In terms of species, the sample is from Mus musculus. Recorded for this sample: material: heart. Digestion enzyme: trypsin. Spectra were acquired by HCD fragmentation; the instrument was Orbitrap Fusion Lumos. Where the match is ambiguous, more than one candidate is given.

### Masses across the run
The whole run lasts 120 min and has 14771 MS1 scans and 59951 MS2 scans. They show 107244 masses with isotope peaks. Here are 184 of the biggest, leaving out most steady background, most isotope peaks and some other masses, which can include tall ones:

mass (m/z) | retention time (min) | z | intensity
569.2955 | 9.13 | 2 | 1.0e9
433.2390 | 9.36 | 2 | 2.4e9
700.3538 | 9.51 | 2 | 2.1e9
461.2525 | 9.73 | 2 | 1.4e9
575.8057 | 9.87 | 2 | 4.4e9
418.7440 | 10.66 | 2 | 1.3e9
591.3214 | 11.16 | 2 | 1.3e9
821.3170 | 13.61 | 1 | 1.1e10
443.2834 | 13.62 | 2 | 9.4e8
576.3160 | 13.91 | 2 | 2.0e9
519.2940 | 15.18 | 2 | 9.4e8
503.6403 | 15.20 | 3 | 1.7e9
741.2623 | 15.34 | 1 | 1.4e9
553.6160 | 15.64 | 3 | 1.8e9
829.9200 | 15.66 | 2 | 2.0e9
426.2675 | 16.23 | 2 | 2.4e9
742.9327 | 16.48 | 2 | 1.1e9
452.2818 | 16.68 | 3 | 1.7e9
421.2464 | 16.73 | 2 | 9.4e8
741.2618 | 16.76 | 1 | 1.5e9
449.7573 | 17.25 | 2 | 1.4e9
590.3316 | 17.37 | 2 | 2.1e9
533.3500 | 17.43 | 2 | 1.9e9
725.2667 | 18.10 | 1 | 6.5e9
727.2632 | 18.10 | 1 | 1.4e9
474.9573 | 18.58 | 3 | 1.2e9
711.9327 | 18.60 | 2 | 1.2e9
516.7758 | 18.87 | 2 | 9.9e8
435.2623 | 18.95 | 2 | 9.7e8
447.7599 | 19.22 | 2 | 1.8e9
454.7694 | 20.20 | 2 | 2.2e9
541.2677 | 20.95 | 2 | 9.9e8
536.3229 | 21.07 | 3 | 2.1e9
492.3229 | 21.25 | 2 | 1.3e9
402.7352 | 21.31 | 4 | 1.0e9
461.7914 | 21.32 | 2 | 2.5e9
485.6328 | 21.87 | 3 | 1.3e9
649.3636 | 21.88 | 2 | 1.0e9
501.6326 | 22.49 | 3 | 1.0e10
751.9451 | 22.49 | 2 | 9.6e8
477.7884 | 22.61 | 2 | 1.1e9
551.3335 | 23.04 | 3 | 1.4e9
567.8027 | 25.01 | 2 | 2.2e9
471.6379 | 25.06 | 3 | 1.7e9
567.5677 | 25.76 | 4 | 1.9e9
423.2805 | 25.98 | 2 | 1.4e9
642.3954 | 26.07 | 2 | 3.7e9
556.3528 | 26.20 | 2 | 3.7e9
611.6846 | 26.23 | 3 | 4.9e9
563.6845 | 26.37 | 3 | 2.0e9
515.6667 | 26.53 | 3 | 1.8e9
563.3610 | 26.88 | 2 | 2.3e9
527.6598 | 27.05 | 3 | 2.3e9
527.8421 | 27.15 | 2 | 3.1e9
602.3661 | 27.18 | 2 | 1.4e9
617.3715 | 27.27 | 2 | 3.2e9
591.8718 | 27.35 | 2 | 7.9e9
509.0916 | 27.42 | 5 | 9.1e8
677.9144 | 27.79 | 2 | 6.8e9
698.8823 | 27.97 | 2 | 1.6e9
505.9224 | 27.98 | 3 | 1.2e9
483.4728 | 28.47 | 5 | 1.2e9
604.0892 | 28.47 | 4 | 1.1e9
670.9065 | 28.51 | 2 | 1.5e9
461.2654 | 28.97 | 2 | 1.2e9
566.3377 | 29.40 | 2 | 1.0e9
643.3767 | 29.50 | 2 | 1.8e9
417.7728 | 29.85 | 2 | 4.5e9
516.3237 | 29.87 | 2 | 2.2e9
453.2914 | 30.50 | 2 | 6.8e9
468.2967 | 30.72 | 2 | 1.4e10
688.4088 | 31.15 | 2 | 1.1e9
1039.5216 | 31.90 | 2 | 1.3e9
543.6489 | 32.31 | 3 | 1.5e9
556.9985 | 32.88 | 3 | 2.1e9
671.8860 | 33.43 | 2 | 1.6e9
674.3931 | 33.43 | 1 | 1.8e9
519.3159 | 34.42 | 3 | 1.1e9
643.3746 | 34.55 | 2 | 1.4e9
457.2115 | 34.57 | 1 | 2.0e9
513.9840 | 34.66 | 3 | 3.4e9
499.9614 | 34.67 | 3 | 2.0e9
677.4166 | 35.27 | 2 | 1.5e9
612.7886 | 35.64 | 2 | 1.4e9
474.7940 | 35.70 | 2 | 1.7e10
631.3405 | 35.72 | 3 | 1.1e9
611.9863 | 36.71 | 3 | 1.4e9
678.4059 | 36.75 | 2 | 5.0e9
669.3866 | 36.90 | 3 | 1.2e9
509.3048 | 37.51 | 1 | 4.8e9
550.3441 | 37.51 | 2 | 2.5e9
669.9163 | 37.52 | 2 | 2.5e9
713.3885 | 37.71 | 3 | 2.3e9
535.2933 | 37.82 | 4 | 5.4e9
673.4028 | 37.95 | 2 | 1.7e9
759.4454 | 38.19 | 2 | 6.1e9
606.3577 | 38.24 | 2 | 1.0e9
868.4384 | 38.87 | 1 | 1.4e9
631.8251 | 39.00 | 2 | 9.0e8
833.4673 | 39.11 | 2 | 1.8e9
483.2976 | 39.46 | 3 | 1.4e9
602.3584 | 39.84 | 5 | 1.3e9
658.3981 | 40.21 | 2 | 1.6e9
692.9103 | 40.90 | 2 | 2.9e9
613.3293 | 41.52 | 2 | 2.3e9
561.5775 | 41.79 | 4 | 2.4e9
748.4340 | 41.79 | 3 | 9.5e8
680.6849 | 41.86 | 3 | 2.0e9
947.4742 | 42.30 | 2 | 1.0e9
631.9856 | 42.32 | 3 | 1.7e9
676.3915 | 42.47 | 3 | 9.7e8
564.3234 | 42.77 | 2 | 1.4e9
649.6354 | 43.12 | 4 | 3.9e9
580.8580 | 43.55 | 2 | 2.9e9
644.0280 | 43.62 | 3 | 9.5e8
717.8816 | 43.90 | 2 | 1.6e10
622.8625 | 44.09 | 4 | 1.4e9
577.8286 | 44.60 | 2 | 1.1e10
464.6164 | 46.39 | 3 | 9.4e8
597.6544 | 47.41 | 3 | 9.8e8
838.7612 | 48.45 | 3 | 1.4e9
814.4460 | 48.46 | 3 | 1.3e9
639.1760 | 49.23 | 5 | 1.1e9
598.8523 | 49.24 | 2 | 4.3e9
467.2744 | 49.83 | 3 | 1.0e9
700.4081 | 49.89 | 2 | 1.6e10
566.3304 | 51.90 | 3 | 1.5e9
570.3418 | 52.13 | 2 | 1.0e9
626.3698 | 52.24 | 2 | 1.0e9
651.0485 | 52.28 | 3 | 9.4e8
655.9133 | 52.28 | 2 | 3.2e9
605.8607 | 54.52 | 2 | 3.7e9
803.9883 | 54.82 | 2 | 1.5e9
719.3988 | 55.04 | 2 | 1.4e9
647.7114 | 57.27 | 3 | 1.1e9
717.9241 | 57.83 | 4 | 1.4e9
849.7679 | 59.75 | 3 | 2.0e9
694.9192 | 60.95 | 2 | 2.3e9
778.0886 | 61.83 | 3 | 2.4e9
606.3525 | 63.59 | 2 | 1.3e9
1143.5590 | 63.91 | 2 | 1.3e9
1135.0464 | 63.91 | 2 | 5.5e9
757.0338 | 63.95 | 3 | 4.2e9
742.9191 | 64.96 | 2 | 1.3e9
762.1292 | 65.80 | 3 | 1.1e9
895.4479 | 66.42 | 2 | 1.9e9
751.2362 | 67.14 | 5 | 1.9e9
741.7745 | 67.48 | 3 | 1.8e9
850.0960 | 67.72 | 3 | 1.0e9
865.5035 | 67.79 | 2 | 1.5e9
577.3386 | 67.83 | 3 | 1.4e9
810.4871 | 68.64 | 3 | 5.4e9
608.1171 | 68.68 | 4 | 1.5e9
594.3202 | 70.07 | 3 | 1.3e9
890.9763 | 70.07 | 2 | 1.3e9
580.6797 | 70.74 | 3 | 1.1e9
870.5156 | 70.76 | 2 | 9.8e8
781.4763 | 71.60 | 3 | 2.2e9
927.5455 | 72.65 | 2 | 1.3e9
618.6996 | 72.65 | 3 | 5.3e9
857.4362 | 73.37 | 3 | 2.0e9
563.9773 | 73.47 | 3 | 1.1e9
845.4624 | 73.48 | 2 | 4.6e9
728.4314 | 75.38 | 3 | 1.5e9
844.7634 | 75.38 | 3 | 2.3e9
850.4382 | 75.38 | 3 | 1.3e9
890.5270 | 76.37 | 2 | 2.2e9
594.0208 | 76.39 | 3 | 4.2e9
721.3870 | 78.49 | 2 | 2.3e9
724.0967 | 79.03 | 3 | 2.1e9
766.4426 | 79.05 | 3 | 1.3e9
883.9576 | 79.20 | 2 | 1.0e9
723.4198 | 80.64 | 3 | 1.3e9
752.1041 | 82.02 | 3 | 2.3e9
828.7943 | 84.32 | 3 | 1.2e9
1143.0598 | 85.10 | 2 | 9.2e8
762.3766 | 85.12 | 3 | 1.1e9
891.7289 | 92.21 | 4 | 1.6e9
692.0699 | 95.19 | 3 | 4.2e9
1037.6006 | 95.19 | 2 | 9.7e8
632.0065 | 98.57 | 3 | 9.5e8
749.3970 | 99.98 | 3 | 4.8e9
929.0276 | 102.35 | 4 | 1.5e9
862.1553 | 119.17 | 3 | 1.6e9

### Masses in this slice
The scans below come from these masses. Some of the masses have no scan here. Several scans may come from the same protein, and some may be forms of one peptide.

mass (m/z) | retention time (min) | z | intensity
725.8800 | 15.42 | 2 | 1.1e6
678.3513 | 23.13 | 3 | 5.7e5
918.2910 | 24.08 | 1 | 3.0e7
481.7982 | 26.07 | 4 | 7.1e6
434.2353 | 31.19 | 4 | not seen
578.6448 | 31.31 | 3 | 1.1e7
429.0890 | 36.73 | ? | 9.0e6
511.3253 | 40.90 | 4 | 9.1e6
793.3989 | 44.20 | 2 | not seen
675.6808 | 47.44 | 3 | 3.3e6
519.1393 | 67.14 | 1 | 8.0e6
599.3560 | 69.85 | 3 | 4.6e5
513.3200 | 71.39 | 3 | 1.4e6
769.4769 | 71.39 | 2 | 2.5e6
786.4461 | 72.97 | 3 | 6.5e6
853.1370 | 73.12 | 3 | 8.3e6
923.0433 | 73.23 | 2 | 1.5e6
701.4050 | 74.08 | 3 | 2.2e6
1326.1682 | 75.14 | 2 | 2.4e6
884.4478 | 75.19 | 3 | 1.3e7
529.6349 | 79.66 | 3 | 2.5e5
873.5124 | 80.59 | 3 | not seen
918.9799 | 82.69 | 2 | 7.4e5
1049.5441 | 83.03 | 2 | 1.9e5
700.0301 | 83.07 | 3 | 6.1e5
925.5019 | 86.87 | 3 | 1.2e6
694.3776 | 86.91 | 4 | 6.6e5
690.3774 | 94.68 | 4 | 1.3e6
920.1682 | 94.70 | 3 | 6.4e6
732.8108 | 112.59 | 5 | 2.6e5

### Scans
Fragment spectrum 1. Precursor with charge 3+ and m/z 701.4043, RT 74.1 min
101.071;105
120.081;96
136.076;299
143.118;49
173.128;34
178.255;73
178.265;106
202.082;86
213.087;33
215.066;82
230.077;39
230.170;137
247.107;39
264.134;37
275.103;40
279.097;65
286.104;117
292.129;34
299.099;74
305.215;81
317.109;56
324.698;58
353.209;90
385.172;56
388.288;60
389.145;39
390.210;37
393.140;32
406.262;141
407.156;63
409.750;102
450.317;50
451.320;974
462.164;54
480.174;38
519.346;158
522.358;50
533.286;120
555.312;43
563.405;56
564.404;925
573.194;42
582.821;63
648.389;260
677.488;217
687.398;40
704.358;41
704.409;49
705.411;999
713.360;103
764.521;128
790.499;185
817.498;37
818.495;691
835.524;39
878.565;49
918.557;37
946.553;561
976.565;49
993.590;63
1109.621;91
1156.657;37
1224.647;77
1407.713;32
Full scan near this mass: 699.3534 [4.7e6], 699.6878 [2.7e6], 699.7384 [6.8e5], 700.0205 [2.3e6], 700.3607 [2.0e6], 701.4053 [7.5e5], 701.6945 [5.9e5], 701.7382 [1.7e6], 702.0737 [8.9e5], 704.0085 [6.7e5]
Candidate sequences:
#1 [+304.2071]-TLEGIQYDNSLLK[+304.2071] (very strong)
Source protein: Inhibitor of nuclear factor kappa-B kinase-interacting protein (Ikbip, Q9DBZ1)
Ions assigned: 101.07: imm. Q, 136.08: imm. Y, 202.08: internal-NS, 230.08: internal-DN, 264.13: internal-QY-CO, 279.10: internal-YD, 292.13: internal-QY, 299.10: internal-DNS-H2O, 305.22: tag ion, 317.11: internal-DNS, 393.14: internal-YDN, 406.26: b1, 407.16: internal-QYD, 451.32: y1, 480.17: internal-YDNS, 519.35: b2, 564.40: y2, 648.39: b3, 677.49: y3, 687.40: b4-H2O, 705.41: b4, 764.52: y4, 790.50: a5, 818.50: b5, 878.57: y5, 918.56: a6, 946.55: b6, 976.57: y6-NH3, 993.59: y6, 1109.62: b7, 1156.66: y7, 1224.65: b8, 1407.71: b10-H2O

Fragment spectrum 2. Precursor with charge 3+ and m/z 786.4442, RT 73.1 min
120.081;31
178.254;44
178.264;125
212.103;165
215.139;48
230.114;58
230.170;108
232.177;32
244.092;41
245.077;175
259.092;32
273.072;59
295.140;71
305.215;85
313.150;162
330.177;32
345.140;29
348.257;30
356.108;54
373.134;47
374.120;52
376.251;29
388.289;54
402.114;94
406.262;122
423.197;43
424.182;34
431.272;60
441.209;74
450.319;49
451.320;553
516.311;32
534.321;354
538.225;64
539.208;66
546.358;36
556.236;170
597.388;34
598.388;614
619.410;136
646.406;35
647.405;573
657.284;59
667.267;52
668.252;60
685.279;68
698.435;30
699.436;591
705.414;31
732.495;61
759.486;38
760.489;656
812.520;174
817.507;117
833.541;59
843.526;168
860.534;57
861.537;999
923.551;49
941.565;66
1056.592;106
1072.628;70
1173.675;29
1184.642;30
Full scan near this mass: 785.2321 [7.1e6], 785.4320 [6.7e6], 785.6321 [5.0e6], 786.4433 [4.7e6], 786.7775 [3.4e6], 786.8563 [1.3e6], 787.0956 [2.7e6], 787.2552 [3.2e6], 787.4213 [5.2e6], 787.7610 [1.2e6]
Candidate sequences:
#1 [+304.2071]-TQILTPNTQDELTFK[+304.2071] (very strong)
Source protein: N-acetylgalactosamine kinase (Galk2, Q68FH4)
Ions assigned: 120.08: imm. F, 212.10: internal-PN, 215.14: internal-LT, 230.11: internal-TQ, 244.09: internal-QD, 245.08: internal-DE, 295.14: internal-TPN-H2O, 305.22: tag ion, 313.15: internal-TPN, 345.14: internal-TQD, 373.13: internal-QDE, 406.26: b1, 441.21: internal-PNTQ, 451.32: y1, 516.31: b2-H2O, 534.32: b2, 556.24: internal-PNTQD, 598.39: y2, 619.41: a3, 647.41: b3, 685.28: internal-PNTQDE, 699.44: y3, 732.50: a4, 760.49: b4, 812.52: y4, 833.54: a5, 843.53: b5-H2O, 861.54: b5, 923.55: y5-H2O, 941.57: y5, 1056.59: y6, 1072.63: b7, 1173.68: b8, 1184.64: y7

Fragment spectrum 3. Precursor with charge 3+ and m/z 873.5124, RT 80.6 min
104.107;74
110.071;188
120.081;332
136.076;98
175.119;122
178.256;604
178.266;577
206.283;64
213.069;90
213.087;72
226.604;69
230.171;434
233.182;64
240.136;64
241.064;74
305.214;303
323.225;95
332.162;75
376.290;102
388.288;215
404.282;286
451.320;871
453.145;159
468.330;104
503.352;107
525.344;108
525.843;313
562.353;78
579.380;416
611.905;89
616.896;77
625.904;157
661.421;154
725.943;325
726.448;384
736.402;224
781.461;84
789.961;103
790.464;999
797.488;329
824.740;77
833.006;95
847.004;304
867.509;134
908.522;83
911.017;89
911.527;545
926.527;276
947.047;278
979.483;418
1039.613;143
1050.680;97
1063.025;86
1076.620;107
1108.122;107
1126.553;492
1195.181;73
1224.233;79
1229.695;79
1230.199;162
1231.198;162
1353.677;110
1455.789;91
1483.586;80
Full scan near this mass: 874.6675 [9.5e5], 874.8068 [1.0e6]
Candidate sequences:
#1 [+304.2071]-VVK[+304.2071]DLSAEELEAFQK[+304.2071] (very strong)
Source protein: Large ribosomal subunit protein uL11m (Mrpl11, Q9CQF0)
Ions assigned: 120.08: imm. F, 305.21: tag ion, 376.29: a1, 404.28: b1, 451.32: y1, 468.33: b3²⁺, 503.35: b2, 525.84: b4²⁺, 562.35: y2-NH3, 579.38: y2, 616.90: b6-H2O²⁺, 625.90: b6²⁺, 661.42: b7²⁺, 725.94: b8²⁺, 726.45: y3, 781.46: b9-H2O²⁺, 790.46: b9²⁺, 797.49: y4, 847.00: b10²⁺, 867.51: prec-H2O³⁺, 908.52: y5-H2O, 911.53: b11²⁺, 926.53: y5, 947.05: b12²⁺, 1039.61: y6, 1050.68: b4, 1108.12: y14²⁺

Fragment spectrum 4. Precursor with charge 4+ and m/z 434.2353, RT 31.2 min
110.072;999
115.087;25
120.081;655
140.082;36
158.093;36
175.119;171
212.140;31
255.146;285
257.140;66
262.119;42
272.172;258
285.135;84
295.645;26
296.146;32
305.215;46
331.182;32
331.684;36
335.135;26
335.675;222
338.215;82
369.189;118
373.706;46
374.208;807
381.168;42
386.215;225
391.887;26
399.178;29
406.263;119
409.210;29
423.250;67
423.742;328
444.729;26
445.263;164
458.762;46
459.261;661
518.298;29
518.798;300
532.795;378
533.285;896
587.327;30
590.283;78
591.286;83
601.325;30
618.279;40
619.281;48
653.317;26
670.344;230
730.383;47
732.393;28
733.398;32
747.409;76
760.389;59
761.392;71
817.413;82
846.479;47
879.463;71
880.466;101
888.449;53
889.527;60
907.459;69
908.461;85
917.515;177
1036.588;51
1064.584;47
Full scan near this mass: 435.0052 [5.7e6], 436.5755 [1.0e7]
Candidate sequences:
#1 [+304.2071]-RGNDVAFHFNPR (very strong)
Source protein: Galectin-3 (Lgals3, P16110)
Ions assigned: 110.07: imm. H, 120.08: imm. F, 158.09: y1-NH3, 175.12: y1, 255.15: y2-NH3, 257.14: internal-FH-CO, 262.12: internal-FN, 272.17: y2, 285.14: internal-FH, 305.22: tag ion, 335.68: y5²⁺, 369.19: y3-NH3, 374.21: b4²⁺, 386.22: y3, 399.18: internal-HFN, 409.21: y6²⁺, 423.74: b5²⁺, 444.73: y7²⁺, 459.26: b6²⁺, 532.80: b7²⁺, 533.29: y4, 601.33: b8²⁺, 653.32: y5-NH3, 670.34: y5, 730.38: b4-NH3, 747.41: b4, 817.41: y6, 846.48: b5, 888.45: y7, 917.52: b6, 1036.59: a7, 1064.58: b7

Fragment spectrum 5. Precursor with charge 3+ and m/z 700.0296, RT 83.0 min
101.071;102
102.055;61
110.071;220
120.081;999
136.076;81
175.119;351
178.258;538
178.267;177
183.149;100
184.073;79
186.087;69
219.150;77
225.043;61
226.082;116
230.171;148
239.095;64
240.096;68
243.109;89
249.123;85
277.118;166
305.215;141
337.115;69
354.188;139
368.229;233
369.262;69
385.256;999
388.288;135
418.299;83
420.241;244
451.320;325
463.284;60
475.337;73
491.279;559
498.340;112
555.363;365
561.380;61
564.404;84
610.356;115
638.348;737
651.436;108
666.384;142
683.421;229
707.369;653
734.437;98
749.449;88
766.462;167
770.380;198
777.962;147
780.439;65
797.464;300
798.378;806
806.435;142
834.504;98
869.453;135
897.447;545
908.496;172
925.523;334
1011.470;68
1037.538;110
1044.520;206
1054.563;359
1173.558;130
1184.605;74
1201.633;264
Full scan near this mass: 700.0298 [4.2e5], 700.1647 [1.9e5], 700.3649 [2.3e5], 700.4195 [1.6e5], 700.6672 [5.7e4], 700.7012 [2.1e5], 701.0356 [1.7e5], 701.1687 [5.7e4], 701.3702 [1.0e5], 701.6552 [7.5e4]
Candidate sequences:
#1 [+304.2071]-DAFC[+57.0215]VFEQNQGLPLR (very strong)
Source protein: Amine oxidase [copper-containing] 3 (Aoc3, O70423)
Ions assigned: 101.07: imm. Q, 102.06: imm. E, 120.08: imm. F, 175.12: y1, 186.09: internal-QG, 243.11: internal-QN, 249.12: internal-FE-CO, 277.12: internal-FE, 305.22: tag ion, 368.23: y3-NH3, 385.26: y3, 420.24: b1, 463.28: a2, 491.28: b2, 498.34: y4, 555.36: y5, 610.36: a3, 638.35: b3, 683.42: y6, 770.38: a4, 780.44: y7-NH3, 797.46: y7, 798.38: b4, 869.45: a5, 897.45: b5, 908.50: y8-NH3, 925.52: y8, 1037.54: y9-NH3, 1044.52: b6, 1054.56: y9, 1173.56: b7, 1184.61: y10-NH3, 1201.63: y10

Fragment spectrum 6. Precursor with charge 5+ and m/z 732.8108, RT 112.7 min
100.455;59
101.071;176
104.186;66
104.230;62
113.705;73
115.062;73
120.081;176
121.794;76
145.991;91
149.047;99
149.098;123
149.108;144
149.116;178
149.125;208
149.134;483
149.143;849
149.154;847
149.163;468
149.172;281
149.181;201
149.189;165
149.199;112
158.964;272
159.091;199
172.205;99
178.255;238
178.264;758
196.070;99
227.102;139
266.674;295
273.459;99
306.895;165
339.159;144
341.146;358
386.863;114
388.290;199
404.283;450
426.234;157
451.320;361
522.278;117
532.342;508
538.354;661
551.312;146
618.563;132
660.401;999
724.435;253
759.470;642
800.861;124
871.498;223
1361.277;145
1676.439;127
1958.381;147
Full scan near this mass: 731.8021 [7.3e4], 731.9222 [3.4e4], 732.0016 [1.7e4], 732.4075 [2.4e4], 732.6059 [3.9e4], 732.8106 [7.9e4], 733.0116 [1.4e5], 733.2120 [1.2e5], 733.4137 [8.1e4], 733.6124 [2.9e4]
Candidate sequences:
#1 [+304.2071]-VQQVPENISFPAEEEK[+304.2071]ILEFWSK[+304.2071] (strong)
Source protein: Isoleucine--tRNA ligase, cytoplasmic (Iars1, Q8BU30)
Ions assigned: 101.07: imm. Q, 120.08: imm. F, 159.09: imm. W, 341.15: internal-PEN, 404.28: b1, 451.32: y1, 532.34: b2, 538.35: y2, 660.40: b3, 724.44: y3, 759.47: b4, 871.50: y4

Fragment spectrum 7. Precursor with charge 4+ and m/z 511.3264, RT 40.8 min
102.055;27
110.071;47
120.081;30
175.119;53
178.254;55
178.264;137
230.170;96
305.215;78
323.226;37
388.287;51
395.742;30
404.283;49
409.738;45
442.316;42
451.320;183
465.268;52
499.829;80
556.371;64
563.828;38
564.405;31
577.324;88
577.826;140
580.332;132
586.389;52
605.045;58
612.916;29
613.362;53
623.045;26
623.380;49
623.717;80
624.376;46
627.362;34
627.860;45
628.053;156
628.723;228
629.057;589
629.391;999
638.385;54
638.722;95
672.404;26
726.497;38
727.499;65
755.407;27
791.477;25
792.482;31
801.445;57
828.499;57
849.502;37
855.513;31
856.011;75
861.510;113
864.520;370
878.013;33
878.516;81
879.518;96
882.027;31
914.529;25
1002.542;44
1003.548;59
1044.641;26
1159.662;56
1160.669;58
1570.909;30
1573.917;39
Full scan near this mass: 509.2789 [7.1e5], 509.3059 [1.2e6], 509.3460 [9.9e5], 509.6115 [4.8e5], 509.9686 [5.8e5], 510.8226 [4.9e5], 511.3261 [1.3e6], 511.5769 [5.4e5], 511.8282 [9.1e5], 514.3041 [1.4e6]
Candidate sequences:
#1 [+304.2071]-VREELIDK[+304.2071]K[+304.2071] (strong)
Source protein: Isoleucine--tRNA ligase, cytoplasmic (Iars1, Q8BU30)
Ions assigned: 102.06: imm. E, 305.22: tag ion, 404.28: b1, 409.74: b4²⁺, 442.32: y2²⁺, 451.32: y1, 499.83: y3²⁺, 556.37: y4²⁺, 580.33: b7²⁺, 612.92: y5²⁺, 672.40: b3-NH3, 801.45: b4-NH3, 914.53: b5-NH3, 1044.64: b6, 1159.66: b7, 1160.67: b7 13C

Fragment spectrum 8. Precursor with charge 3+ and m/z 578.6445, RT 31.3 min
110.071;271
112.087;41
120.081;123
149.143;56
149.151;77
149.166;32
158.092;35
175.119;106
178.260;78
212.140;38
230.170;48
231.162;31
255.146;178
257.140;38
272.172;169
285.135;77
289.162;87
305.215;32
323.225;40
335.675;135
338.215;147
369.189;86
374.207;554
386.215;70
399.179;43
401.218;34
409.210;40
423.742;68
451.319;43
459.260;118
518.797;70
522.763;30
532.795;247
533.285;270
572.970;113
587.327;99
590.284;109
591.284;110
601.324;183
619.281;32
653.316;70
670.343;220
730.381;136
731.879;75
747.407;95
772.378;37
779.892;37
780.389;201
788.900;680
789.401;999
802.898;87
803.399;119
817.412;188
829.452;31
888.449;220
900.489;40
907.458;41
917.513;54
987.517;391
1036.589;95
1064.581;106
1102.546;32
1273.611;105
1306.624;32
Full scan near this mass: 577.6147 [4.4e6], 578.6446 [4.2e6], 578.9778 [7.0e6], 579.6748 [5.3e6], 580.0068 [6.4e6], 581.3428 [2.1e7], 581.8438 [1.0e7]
The same neutral mass as scan 4, at another charge and at about the same time. Shared peaks include that scan's y2, y3, y4, y5, y5²⁺, y6, y6²⁺ and y7.
Candidate sequences:
#1 [+304.2071]-RGNDVAFHFNPR (very strong)
Source protein: Galectin-3 (Lgals3, P16110)
Ions assigned: 110.07: imm. H, 112.09: imm. R-NH3, 120.08: imm. F, 158.09: y1-NH3, 175.12: y1, 231.16: b1²⁺, 255.15: y2-NH3, 257.14: internal-FH-CO, 272.17: y2, 285.14: internal-FH, 305.22: tag ion, 335.68: y5²⁺, 369.19: y3-NH3, 374.21: b4²⁺, 386.22: y3, 399.18: internal-HFN, 409.21: y6²⁺, 423.74: b5²⁺, 459.26: b6²⁺, 532.80: b7²⁺, 533.29: y4, 572.97: prec-NH3³⁺, 601.32: b8²⁺, 653.32: y5-NH3, 670.34: y5, 730.38: b4-NH3, 731.88: b10²⁺, 747.41: b4, 817.41: y6, 829.45: b5-NH3, 888.45: y7, 900.49: b6-NH3, 917.51: b6, 987.52: y8, 1036.59: a7, 1064.58: b7, 1102.55: y9, 1273.61: y11

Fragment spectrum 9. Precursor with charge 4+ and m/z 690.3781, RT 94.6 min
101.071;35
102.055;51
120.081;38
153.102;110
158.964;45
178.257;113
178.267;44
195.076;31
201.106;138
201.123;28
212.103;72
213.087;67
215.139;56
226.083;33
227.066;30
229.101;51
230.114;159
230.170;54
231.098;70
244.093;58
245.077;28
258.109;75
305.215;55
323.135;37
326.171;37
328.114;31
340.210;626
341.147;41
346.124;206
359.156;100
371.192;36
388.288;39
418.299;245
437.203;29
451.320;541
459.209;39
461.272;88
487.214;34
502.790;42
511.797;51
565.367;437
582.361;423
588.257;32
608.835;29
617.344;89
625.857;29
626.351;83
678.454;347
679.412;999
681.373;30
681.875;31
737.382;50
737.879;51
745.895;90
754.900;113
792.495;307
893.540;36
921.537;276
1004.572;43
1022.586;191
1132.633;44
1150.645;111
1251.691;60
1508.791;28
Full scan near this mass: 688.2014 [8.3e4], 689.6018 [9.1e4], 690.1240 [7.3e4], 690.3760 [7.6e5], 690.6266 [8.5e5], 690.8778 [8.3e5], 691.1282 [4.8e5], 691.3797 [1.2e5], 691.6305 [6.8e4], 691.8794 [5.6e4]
Candidate sequences:
#1 [+304.2071]-LFLNETQTQEITEDIPMK[+304.2071] (very strong)
Source protein: Isoleucine--tRNA ligase, cytoplasmic (Iars1, Q8BU30)
Ions assigned: 101.07: imm. Q, 102.06: imm. E, 120.08: imm. F, 201.11: internal-PM-CO, 212.10: internal-TQ-H2O, 213.09: internal-ET-H2O, 215.14: internal-IT, 226.08: internal-NE-H2O, 227.07: internal-ED-H2O, 229.10: internal-PM, 230.11: internal-TQ, 231.10: internal-ET, 244.09: internal-NE, 245.08: internal-ED, 258.11: internal-QE, 305.22: tag ion, 326.17: internal-DIP, 328.11: internal-TED-H2O, 340.21: y3²⁺, 341.15: internal-ETQ-H2O, 346.12: internal-TED, 359.16: internal-ETQ, 371.19: internal-QEI, 418.30: b1, 451.32: y1, 459.21: internal-ITED, 487.21: internal-QTQE, 565.37: b2, 582.36: y2, 617.34: y8-NH3²⁺, 625.86: y8²⁺, 678.45: b3, 679.41: y3, 681.37: y9-H2O²⁺, 681.88: y9-H2O²⁺ 13C, 745.90: y10-NH3²⁺, 792.50: b4, 893.54: a5, 921.54: b5, 1004.57: b6-H2O, 1022.59: b6, 1132.63: b7-H2O, 1150.65: b7, 1251.69: b8, 1508.79: b10

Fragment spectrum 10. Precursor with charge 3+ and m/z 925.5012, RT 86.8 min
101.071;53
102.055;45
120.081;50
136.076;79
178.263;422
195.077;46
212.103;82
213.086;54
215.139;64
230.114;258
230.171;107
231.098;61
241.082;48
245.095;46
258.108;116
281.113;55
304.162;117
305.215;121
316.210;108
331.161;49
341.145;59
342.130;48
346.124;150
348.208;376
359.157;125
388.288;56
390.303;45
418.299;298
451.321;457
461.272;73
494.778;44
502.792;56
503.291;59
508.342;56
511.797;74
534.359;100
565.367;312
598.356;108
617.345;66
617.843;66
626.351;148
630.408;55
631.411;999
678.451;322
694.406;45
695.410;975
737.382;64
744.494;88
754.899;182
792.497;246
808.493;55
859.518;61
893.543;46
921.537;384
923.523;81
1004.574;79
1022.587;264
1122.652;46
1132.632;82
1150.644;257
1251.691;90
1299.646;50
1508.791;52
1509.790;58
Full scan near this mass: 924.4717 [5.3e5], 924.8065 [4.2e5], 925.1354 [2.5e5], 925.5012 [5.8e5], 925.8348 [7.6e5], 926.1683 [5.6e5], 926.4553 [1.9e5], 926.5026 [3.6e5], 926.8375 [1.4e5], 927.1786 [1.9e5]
Relative to scan 9, this peptide measures about 16.00 Da heavier. Shared peaks include that scan's b3, b4, b5, b6, b7, b8, b10 and y1. Moved by the same mass, divided by the ion's charge: scan 9's y2 to 598.36, y3 to 695.41, y3²⁺ to 348.21.
Candidate sequences:
#1 [+304.2071]-LFLNETQTQEITEDIPM[+15.9949]K[+304.2071] (very strong)
Source protein: Isoleucine--tRNA ligase, cytoplasmic (Iars1, Q8BU30)
Ions assigned: 101.07: imm. Q, 102.06: imm. E, 120.08: imm. F, 212.10: internal-TQ-H2O, 213.09: internal-ET-H2O, 215.14: internal-IT, 230.11: internal-TQ, 231.10: internal-ET, 245.10: internal-PM[+15.9949], 258.11: internal-QE, 305.22: tag ion, 316.21: y3-CH4SO²⁺, 331.16: internal-TQT, 341.15: internal-ETQ-H2O, 346.12: internal-TED, 348.21: y3²⁺, 359.16: internal-ETQ, 390.30: a1, 418.30: b1, 451.32: y1, 534.36: y2-CH4SO, 565.37: b2, 598.36: y2, 631.41: y3-CH4SO, 678.45: b3, 695.41: y3, 737.38: y16³⁺, 744.49: y4-CH4SO, 792.50: b4, 808.49: y4, 859.52: y5-CH4SO, 893.54: a5, 921.54: b5, 923.52: y5, 1004.57: b6-H2O, 1022.59: b6, 1122.65: a7, 1132.63: b7-H2O, 1150.64: b7, 1251.69: b8, 1508.79: b10, 1509.79: b10 13C

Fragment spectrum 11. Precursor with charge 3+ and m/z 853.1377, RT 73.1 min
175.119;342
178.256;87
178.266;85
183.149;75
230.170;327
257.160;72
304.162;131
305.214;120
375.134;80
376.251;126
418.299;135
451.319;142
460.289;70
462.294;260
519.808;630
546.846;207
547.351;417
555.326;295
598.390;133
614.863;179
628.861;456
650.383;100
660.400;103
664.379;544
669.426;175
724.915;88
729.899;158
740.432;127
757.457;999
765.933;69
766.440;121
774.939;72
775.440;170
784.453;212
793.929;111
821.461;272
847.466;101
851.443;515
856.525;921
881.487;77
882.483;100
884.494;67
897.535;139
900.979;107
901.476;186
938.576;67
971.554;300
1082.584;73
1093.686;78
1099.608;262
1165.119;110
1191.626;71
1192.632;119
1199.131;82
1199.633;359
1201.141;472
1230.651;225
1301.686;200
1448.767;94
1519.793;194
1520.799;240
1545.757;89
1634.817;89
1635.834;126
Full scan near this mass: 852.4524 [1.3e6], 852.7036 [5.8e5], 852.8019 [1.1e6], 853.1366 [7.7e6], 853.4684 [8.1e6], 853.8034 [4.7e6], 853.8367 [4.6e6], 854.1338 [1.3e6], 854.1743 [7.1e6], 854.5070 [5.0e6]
Candidate sequences:
#1 [+304.2071]-AK[+304.2071]DDAFAMQDVPLSSVVR (very strong)
Source protein: Large ribosomal subunit protein uL11m (Mrpl11, Q9CQF0)
Ions assigned: 175.12: y1, 257.16: y2-NH3, 305.21: tag ion, 375.13: internal-MQD, 376.25: b1, 460.29: y4, 462.29: b3²⁺, 519.81: b4²⁺, 555.33: b5²⁺, 628.86: b6²⁺, 660.40: y6, 664.38: b7²⁺, 729.90: b8²⁺, 740.43: y7-NH3, 757.46: y7, 793.93: b9²⁺, 847.47: prec-NH3³⁺, 851.44: b10²⁺, 856.53: y8, 900.98: b11²⁺, 901.48: b11²⁺ 13C, 971.55: y9, 1082.58: y10-NH3, 1099.61: y10, 1230.65: y11, 1301.69: y12, 1448.77: y13, 1519.79: y14, 1520.80: y14 13C, 1634.82: y15, 1635.83: y15 13C

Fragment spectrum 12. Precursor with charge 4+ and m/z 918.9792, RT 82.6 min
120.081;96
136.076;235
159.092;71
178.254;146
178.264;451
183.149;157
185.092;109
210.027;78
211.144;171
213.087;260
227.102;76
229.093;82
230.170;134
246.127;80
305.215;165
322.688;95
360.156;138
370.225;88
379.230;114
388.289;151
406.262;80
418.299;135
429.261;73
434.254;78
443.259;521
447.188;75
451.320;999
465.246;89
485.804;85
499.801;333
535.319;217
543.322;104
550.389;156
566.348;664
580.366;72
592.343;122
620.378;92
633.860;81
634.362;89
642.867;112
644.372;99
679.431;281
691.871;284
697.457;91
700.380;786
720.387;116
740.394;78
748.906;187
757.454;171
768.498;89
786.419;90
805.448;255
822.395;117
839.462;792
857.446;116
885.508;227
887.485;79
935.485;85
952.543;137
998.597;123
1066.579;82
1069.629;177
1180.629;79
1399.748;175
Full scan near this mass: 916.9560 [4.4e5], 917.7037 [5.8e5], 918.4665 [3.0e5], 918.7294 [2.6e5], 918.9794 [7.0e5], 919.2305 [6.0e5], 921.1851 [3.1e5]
Candidate sequences:
#1 [+304.2071]-THTLQLANTDPLYPDFSTTANNIC[+57.0215]IDK[+304.2071] with an M+1 precursor (very strong)
Source protein: N-acetylgalactosamine kinase (Galk2, Q68FH4)
Ions assigned: 120.08: imm. F, 136.08: imm. Y, 183.15: internal-PL-CO, 185.09: internal-DP-CO, 211.14: internal-PL, 213.09: internal-DP, 229.09: internal-NN, 305.22: tag ion, 322.69: b3²⁺, 360.16: internal-PDF, 370.23: b4-H2O²⁺, 379.23: b4²⁺, 406.26: b1, 434.25: b5-H2O²⁺, 443.26: b5²⁺, 447.19: internal-PDFS, 451.32: y1, 499.80: b6²⁺, 535.32: b7²⁺, 543.32: b2, 566.35: y2, 592.34: b8²⁺, 633.86: b9-H2O²⁺, 634.36: b9-H2O²⁺ 13C, 642.87: b9²⁺, 644.37: b3, 679.43: y3, 691.87: b10-NH3²⁺, 700.38: b10²⁺, 740.39: b11-NH3²⁺, 748.91: b11²⁺, 757.45: b4, 805.45: b12²⁺, 839.46: y4, 885.51: b5, 952.54: y5, 998.60: b6, 1066.58: y6, 1069.63: b7, 1180.63: y7, 1399.75: b10

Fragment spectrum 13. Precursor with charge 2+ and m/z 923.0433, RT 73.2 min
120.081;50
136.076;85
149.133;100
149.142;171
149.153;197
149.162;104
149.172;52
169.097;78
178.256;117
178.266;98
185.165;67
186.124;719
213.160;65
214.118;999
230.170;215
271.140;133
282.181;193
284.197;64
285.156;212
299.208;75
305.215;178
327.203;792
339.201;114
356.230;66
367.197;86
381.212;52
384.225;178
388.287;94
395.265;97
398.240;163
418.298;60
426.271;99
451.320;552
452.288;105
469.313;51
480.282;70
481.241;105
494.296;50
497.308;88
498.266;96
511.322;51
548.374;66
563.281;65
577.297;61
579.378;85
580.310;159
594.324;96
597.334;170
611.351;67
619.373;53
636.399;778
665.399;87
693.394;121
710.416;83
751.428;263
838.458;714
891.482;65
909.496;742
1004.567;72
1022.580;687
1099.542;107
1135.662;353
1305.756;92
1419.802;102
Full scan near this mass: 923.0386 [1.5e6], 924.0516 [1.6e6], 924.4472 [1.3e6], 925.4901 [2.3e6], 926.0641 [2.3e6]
Candidate sequences:
#1 NVIVNGLILASDGQK[+304.2071] (very strong)
Source protein: Isoleucine--tRNA ligase, cytoplasmic (Iars1, Q8BU30)
Ions assigned: 185.17: internal-VI-CO, 186.12: a2, 213.16: internal-VI, 214.12: b2, 271.14: internal-VNG, 284.20: internal-GLI, 285.16: internal-NGL, 299.21: a3, 305.22: tag ion, 327.20: b3, 384.23: internal-IVNG, 398.24: internal-NGLI, 426.27: b4, 451.32: y1, 579.38: y2, 580.31: b6-NH3, 597.33: b6, 619.37: y3-NH3, 636.40: y3, 693.39: b7-NH3, 710.42: b7, 751.43: y4, 838.46: y5, 891.48: y6-H2O, 909.50: y6, 1004.57: y7-H2O, 1022.58: y7, 1135.66: y8, 1419.80: y11

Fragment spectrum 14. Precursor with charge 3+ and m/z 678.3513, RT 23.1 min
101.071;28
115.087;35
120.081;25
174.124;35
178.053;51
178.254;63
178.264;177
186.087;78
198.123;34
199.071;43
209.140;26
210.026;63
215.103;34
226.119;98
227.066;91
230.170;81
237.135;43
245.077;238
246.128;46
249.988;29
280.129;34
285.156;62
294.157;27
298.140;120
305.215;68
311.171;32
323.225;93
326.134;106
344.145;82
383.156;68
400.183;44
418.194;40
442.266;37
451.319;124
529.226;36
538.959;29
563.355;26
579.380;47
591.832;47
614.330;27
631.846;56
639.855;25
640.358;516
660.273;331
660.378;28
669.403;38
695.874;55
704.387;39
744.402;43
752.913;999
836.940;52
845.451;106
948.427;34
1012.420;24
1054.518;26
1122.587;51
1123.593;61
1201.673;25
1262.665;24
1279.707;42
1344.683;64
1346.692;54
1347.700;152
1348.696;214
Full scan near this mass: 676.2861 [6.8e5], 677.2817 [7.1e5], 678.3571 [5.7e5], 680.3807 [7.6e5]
Candidate sequences:
#1 EDVGQPQPGRENFQK[+304.2071] (very strong)
Source protein: Transgelin-2 (Tagln2, Q9WVA4)
Ions assigned: 101.07: imm. Q, 120.08: imm. F, 186.09: internal-GQ, 198.12: internal-QP-CO, 215.10: internal-DV, 226.12: internal-QP, 227.07: b2-H2O, 245.08: b2, 285.16: internal-VGQ, 305.22: tag ion, 326.13: b3-H2O, 344.15: b3, 383.16: b4-H2O, 400.18: internal-DVGQ, 451.32: y1, 529.23: b5, 579.38: y2, 591.83: y7²⁺, 631.85: y8-NH3²⁺, 640.36: y8²⁺, 695.87: y9-NH3²⁺, 704.39: y9²⁺, 744.40: y10-NH3²⁺, 752.91: y10²⁺, 836.94: y12-NH3²⁺, 845.45: y12²⁺, 1279.71: y8

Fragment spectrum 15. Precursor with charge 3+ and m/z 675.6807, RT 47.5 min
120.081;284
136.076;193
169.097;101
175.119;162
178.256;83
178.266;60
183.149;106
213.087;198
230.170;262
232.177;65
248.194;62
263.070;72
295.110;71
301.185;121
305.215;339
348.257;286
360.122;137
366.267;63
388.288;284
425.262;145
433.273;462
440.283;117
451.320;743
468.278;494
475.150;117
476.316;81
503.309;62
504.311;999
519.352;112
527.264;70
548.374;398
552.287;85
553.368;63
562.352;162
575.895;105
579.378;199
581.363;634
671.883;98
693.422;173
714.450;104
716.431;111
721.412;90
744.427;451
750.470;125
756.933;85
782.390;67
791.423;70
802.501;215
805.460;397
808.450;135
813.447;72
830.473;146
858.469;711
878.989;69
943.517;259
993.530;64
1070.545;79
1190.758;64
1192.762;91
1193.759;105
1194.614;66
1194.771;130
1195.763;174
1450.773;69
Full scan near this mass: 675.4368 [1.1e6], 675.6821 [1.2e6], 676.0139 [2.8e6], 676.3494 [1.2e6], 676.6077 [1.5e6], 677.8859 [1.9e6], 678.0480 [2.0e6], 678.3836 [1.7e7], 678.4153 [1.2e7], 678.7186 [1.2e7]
Candidate sequences:
#1 [+304.2071]-YLYNPDM[+15.9949]DNQK[+304.2071] (very strong)
Source protein: Ecto-ADP-ribosyltransferase 3 (Art3, Q8R2G4)
Ions assigned: 136.08: imm. Y, 305.22: tag ion, 360.12: internal-PDM[+15.9949], 440.28: a1, 451.32: y1, 468.28: b1, 475.15: internal-PDM[+15.9949]D, 553.37: a2, 562.35: y2-NH3, 579.38: y2, 581.36: b2, 693.42: y3, 716.43: a3, 744.43: b3, 791.42: y4-NH3, 808.45: y4, 830.47: a4, 858.47: b4, 1070.55: b6

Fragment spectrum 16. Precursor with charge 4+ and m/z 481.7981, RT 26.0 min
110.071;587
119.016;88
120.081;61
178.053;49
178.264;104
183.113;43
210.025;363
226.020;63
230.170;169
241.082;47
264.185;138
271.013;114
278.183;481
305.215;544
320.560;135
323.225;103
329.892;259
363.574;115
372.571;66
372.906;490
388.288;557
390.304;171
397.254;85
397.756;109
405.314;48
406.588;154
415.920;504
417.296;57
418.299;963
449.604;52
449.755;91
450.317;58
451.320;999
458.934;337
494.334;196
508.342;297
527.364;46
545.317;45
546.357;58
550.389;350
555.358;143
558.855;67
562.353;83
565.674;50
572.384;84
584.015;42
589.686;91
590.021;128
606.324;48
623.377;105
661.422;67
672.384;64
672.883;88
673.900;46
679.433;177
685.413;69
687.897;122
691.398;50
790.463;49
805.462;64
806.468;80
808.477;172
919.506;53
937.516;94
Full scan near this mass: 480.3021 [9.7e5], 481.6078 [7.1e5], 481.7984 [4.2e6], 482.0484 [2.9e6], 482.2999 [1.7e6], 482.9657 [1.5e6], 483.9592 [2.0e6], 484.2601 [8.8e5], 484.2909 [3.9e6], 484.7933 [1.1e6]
Candidate sequences:
#1 [+304.2071]-LHK[+304.2071]EEEVK[+304.2071] (very strong)
Source protein: Isoleucine--tRNA ligase, cytoplasmic (Iars1, Q8BU30)
Ions assigned: 110.07: imm. H, 278.18: b2²⁺, 305.22: tag ion, 329.89: b3³⁺, 372.91: b4³⁺, 390.30: a1, 415.92: b5³⁺, 418.30: b1, 451.32: y1, 458.93: b6³⁺, 494.33: b3²⁺, 527.36: a2, 550.39: y2, 555.36: b2, 558.86: b4²⁺, 562.35: internal-K[+304.2071]E, 623.38: b5²⁺, 661.42: y3-H2O, 679.43: y3, 685.41: y6²⁺, 687.90: b6²⁺, 691.40: internal-K[+304.2071]EE, 790.46: y4-H2O, 808.48: y4, 919.51: y5-H2O, 937.52: y5

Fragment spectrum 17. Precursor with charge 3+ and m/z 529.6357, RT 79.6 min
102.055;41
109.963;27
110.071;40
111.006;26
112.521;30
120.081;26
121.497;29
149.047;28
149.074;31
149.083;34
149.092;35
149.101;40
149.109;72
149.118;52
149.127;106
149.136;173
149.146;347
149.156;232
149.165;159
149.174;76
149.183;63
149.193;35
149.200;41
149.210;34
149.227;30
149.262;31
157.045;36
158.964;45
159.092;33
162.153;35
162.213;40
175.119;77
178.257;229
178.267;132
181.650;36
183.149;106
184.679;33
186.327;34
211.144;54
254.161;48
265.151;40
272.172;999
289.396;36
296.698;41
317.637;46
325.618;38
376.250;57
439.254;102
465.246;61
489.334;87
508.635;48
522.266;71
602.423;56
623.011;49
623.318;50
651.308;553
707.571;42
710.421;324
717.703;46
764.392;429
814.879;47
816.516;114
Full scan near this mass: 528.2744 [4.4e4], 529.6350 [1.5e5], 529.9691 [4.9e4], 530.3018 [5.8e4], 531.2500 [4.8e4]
Candidate sequences:
#1 [+304.2071]-C[+57.0215]GELLPLIDPR (strong)
Source protein: NAD-dependent protein lipoamidase sirtuin-4, mitochondrial (Sirt4, Q8R216)
Ions assigned: 102.06: imm. E, 175.12: y1, 183.15: internal-LP-CO, 211.14: internal-LP, 254.16: y2-H2O, 272.17: y2, 439.25: internal-PLID, 465.25: b1, 522.27: b2, 623.32: a3, 651.31: b3, 710.42: y6, 764.39: b4

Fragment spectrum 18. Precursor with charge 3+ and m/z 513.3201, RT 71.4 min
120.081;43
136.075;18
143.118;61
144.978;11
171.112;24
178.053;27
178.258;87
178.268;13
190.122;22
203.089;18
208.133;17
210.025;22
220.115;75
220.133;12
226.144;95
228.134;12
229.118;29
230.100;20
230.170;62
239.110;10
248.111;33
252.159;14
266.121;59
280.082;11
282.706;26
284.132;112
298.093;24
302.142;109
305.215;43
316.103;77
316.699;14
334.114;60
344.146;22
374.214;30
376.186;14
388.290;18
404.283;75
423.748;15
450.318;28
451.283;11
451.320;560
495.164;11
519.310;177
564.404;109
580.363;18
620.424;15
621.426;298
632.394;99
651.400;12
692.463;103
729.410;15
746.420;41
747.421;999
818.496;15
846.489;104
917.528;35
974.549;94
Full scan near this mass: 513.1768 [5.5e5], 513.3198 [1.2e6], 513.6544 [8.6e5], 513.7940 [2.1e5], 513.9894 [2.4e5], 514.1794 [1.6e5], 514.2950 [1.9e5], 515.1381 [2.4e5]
Candidate sequences:
#1 [+304.2071]-VDLDVAGLK[+304.2071] (very strong)
Source protein: Amine oxidase [copper-containing] 3 (Aoc3, O70423)
Ions assigned: 143.12: internal-VA-CO, 171.11: internal-VA, 228.13: internal-VAG, 229.12: internal-DL, 282.71: y2²⁺, 305.22: tag ion, 344.15: internal-DLD, 404.28: b1, 451.32: y1, 519.31: b2, 564.40: y2, 621.43: y3, 632.39: b3, 692.46: y4, 729.41: b4-H2O, 747.42: b4, 818.50: a5, 846.49: b5, 917.53: b6, 974.55: b7

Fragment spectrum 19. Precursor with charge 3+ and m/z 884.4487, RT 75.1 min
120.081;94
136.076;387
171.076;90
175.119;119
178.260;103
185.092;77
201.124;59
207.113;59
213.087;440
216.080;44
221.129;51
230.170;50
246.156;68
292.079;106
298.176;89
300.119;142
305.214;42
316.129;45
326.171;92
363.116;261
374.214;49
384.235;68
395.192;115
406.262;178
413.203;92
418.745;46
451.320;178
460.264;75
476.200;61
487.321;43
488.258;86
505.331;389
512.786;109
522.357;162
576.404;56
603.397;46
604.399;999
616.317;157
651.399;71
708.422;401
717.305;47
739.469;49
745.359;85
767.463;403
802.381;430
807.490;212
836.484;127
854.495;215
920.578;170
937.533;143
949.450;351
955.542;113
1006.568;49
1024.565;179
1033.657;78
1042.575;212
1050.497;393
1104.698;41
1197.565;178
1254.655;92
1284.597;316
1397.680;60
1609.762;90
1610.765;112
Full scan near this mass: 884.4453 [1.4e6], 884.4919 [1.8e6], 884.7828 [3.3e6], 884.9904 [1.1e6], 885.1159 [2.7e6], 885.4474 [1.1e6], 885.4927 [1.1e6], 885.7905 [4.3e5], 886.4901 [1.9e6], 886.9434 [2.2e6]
Candidate sequences:
#1 [+304.2071]-TVVYSTSPDISFTFGEQNQAR (very strong)
Source protein: Ecto-ADP-ribosyltransferase 3 (Art3, Q8R2G4)
Ions assigned: 120.08: imm. F, 136.08: imm. Y, 175.12: y1, 185.09: internal-SP, 201.12: internal-IS, 213.09: internal-PD, 246.16: y2, 300.12: internal-SPD, 305.21: tag ion, 326.17: internal-PDI, 374.21: y3, 406.26: b1, 413.20: internal-SPDI, 487.32: b2-H2O, 488.26: y4, 505.33: b2, 576.40: a3, 604.40: b3, 616.32: y5, 739.47: a4, 745.36: y6, 767.46: b4, 802.38: y7, 836.48: b5-H2O, 854.50: b5, 937.53: b6-H2O, 949.45: y8, 955.54: b6, 1024.57: b7-H2O, 1042.58: b7, 1050.50: y9, 1197.57: y10, 1254.66: b9, 1284.60: y11, 1397.68: y12, 1609.76: y14, 1610.77: y14 13C

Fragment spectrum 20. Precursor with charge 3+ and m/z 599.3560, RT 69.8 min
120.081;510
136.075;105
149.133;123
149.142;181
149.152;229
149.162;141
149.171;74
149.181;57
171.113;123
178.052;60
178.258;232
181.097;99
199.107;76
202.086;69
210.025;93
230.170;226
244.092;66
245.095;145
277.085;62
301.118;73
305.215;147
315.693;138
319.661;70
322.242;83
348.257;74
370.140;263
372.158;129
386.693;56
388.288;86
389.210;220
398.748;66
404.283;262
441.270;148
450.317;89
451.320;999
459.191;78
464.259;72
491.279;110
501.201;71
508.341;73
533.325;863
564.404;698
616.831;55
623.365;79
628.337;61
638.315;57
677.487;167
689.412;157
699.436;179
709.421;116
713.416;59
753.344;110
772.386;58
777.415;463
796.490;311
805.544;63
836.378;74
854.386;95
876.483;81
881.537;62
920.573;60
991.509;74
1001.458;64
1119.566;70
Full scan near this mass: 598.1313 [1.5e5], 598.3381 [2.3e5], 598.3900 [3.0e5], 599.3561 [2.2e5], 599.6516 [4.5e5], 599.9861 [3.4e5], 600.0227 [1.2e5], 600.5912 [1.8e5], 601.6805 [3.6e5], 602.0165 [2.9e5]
Candidate sequences:
#1 [+304.2071]-VEPM[+15.9949]VDQLLK[+304.2071] (very strong)
Source protein: Isoleucine--tRNA ligase, cytoplasmic (Iars1, Q8BU30)
Ions assigned: 305.22: tag ion, 404.28: b1, 451.32: y1, 459.19: internal-PM[+15.9949]VD, 533.33: b2, 564.40: y2, 623.37: y8-H2O²⁺, 677.49: y3, 713.42: b4-CH4SO, 777.42: b4, 805.54: y4, 876.48: b5, 920.57: y5, 991.51: b6, 1119.57: b7
Further peaks fit a co-eluting peptide: [+304.2071]-GEM[+15.9949]DTFPTFK[+304.2071]/3 at m/z 599.65, with 491.28: b2, 638.32: b3, 699.44: y3, 753.34: b4, 796.49: y4, 854.39: b5, 1001.46: b6

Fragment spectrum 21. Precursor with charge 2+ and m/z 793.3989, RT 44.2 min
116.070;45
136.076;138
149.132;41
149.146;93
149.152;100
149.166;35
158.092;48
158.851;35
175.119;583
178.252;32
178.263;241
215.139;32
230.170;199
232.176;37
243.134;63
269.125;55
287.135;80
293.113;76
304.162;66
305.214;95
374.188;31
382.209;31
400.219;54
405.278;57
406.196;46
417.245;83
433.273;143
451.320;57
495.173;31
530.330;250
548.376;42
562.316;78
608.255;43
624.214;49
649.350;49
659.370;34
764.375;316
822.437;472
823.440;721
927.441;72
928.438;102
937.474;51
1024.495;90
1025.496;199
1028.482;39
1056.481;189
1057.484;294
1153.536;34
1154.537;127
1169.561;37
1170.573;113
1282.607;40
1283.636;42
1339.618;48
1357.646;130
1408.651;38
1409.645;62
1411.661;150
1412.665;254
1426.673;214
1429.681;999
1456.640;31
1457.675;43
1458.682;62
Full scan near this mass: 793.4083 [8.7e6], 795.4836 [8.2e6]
Candidate sequences:
#1 [+304.2071]-QESDYEILER (strong)
Source protein: Isoleucine--tRNA ligase, cytoplasmic (Iars1, Q8BU30)
Ions assigned: 136.08: imm. Y, 158.09: y1-NH3, 175.12: y1, 287.14: y2-NH3, 304.16: y2, 305.21: tag ion, 400.22: y3-NH3, 405.28: a1, 406.20: internal-YEI, 417.25: y3, 433.27: b1, 495.17: internal-ESDY, 530.33: y4, 562.32: b2, 649.35: b3, 659.37: y5, 764.38: b4, 822.44: y6, 927.44: b5, 1024.50: y8, 1028.48: a6, 1056.48: b6, 1153.54: y9, 1169.56: b7

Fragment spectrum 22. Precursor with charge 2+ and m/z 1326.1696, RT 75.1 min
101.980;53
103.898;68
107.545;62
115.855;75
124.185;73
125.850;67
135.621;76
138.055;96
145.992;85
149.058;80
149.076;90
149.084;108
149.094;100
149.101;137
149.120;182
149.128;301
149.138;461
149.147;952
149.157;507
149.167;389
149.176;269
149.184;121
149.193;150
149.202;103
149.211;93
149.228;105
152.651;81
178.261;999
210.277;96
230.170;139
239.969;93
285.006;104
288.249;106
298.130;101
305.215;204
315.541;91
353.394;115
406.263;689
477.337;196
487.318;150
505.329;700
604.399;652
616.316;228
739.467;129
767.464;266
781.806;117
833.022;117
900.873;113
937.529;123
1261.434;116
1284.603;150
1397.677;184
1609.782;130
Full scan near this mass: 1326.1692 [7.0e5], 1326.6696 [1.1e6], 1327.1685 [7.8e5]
Same neutral mass as scan 19, at another charge and at about the same time. Recurring here: scan 19's b1, b2, b3, b4, y5, y11, y12 and y14.
Candidate sequences:
#1 [+304.2071]-TVVYSTSPDISFTFGEQNQAR (strong)
Source protein: Ecto-ADP-ribosyltransferase 3 (Art3, Q8R2G4)
Ions assigned: 305.22: tag ion, 406.26: b1, 477.34: a2, 487.32: b2-H2O, 505.33: b2, 604.40: b3, 616.32: y5, 739.47: a4, 767.46: b4, 937.53: b6-H2O, 1284.60: y11, 1397.68: y12, 1609.78: y14

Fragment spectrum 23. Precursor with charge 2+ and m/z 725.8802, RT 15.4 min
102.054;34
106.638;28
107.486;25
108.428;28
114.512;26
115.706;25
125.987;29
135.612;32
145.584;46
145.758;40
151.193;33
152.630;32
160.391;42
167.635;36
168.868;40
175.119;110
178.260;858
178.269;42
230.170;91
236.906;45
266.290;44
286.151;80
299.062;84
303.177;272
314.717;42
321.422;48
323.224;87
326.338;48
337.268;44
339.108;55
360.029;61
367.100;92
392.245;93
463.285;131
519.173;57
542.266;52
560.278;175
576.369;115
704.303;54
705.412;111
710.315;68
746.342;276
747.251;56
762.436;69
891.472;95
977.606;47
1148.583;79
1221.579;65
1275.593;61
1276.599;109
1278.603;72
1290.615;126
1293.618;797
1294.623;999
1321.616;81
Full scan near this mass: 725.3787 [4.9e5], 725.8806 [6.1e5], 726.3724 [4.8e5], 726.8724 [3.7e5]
Candidate sequences:
#1 [+304.2071]-SAIEGEQEQR (very strong)
Source protein: Prolyl 3-hydroxylase 3 (P3h3, Q8CG70)
Ions assigned: 102.05: imm. E, 175.12: y1, 286.15: y2-NH3, 303.18: y2, 392.25: b1, 463.29: b2, 542.27: y4-H2O, 560.28: y4, 576.37: b3, 705.41: b4, 746.34: y6, 762.44: b5, 891.47: b6, 1148.58: b8

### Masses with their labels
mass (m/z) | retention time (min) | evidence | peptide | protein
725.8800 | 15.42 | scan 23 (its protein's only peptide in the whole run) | [+304.2071]-SAIEGEQEQR | P3h3 (rests on one peptide)
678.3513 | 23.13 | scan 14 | EDVGQPQPGRENFQK[+304.2071] | Tagln2
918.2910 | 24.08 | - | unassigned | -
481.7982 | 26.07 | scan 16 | [+304.2071]-LHK[+304.2071]EEEVK[+304.2071] | Iars1
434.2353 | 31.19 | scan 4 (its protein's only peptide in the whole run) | [+304.2071]-RGNDVAFHFNPR | Lgals3 (rests on one peptide)
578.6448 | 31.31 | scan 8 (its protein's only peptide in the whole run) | [+304.2071]-RGNDVAFHFNPR | Lgals3 (rests on one peptide)
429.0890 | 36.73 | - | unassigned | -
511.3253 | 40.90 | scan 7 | [+304.2071]-VREELIDK[+304.2071]K[+304.2071] | Iars1
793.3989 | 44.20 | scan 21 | [+304.2071]-QESDYEILER | Iars1
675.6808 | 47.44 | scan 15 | [+304.2071]-YLYNPDM[+15.9949]DNQK[+304.2071] | Art3
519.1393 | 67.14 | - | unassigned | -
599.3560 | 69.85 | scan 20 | [+304.2071]-VEPM[+15.9949]VDQLLK[+304.2071] | Iars1
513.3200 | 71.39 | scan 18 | [+304.2071]-VDLDVAGLK[+304.2071] | Aoc3
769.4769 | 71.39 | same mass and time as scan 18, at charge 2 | [+304.2071]-VDLDVAGLK[+304.2071] | Aoc3
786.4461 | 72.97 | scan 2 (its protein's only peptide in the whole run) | [+304.2071]-TQILTPNTQDELTFK[+304.2071] | Galk2 (rests on one peptide)
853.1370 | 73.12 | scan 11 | [+304.2071]-AK[+304.2071]DDAFAMQDVPLSSVVR | Mrpl11
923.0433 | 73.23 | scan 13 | NVIVNGLILASDGQK[+304.2071] | Iars1
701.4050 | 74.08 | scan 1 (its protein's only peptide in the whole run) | [+304.2071]-TLEGIQYDNSLLK[+304.2071] | Ikbip (rests on one peptide)
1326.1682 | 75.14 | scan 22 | [+304.2071]-TVVYSTSPDISFTFGEQNQAR | Art3
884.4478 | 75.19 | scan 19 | [+304.2071]-TVVYSTSPDISFTFGEQNQAR | Art3
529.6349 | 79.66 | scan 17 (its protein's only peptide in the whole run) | [+304.2071]-C[+57.0215]GELLPLIDPR | Sirt4 (rests on one peptide)
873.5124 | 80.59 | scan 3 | [+304.2071]-VVK[+304.2071]DLSAEELEAFQK[+304.2071] | Mrpl11
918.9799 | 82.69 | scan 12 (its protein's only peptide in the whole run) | [+304.2071]-THTLQLANTDPLYPDFSTTANNIC[+57.0215]IDK[+304.2071] with an M+1 precursor | Galk2 (rests on one peptide)
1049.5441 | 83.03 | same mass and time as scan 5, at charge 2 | [+304.2071]-DAFC[+57.0215]VFEQNQGLPLR | Aoc3
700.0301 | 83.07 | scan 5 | [+304.2071]-DAFC[+57.0215]VFEQNQGLPLR | Aoc3
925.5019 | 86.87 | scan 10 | [+304.2071]-LFLNETQTQEITEDIPM[+15.9949]K[+304.2071] | Iars1
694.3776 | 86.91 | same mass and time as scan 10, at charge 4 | [+304.2071]-LFLNETQTQEITEDIPM[+15.9949]K[+304.2071] | Iars1
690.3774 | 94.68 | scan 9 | [+304.2071]-LFLNETQTQEITEDIPMK[+304.2071] | Iars1
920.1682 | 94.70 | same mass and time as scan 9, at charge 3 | [+304.2071]-LFLNETQTQEITEDIPMK[+304.2071] | Iars1
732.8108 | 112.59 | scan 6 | [+304.2071]-VQQVPENISFPAEEEK[+304.2071]ILEFWSK[+304.2071] | Iars1

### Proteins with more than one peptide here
- Scans 2 and 12: 2 peptides of N-acetylgalactosamine kinase (Galk2, Q68FH4). These scans cover residues 76-102 and 313-327 of its 458 residues.
- Scans 3 and 11: 2 peptides of Large ribosomal subunit protein uL11m (Mrpl11, Q9CQF0). These scans cover residues 125-142 and 155-169 of its 192 residues.
- Scans 5 and 18: 2 peptides of Amine oxidase [copper-containing] 3 (Aoc3, O70423). These scans cover residues 427-441 and 528-536 of its 765 residues.
- Scans 6, 7, 9, 10, 13, 16, 20 and 21: 7 peptides of Isoleucine--tRNA ligase, cytoplasmic (Iars1, Q8BU30). These scans cover residues 2-24, 269-278, 419-428, 586-600, 670-677, 809-817 and 1227-1244 of its 1262 residues.
- Scans 15, 19 and 22: 2 peptides of Ecto-ADP-ribosyltransferase 3 (Art3, Q8R2G4). These scans cover residues 159-179 and 277-287 of its 371 residues.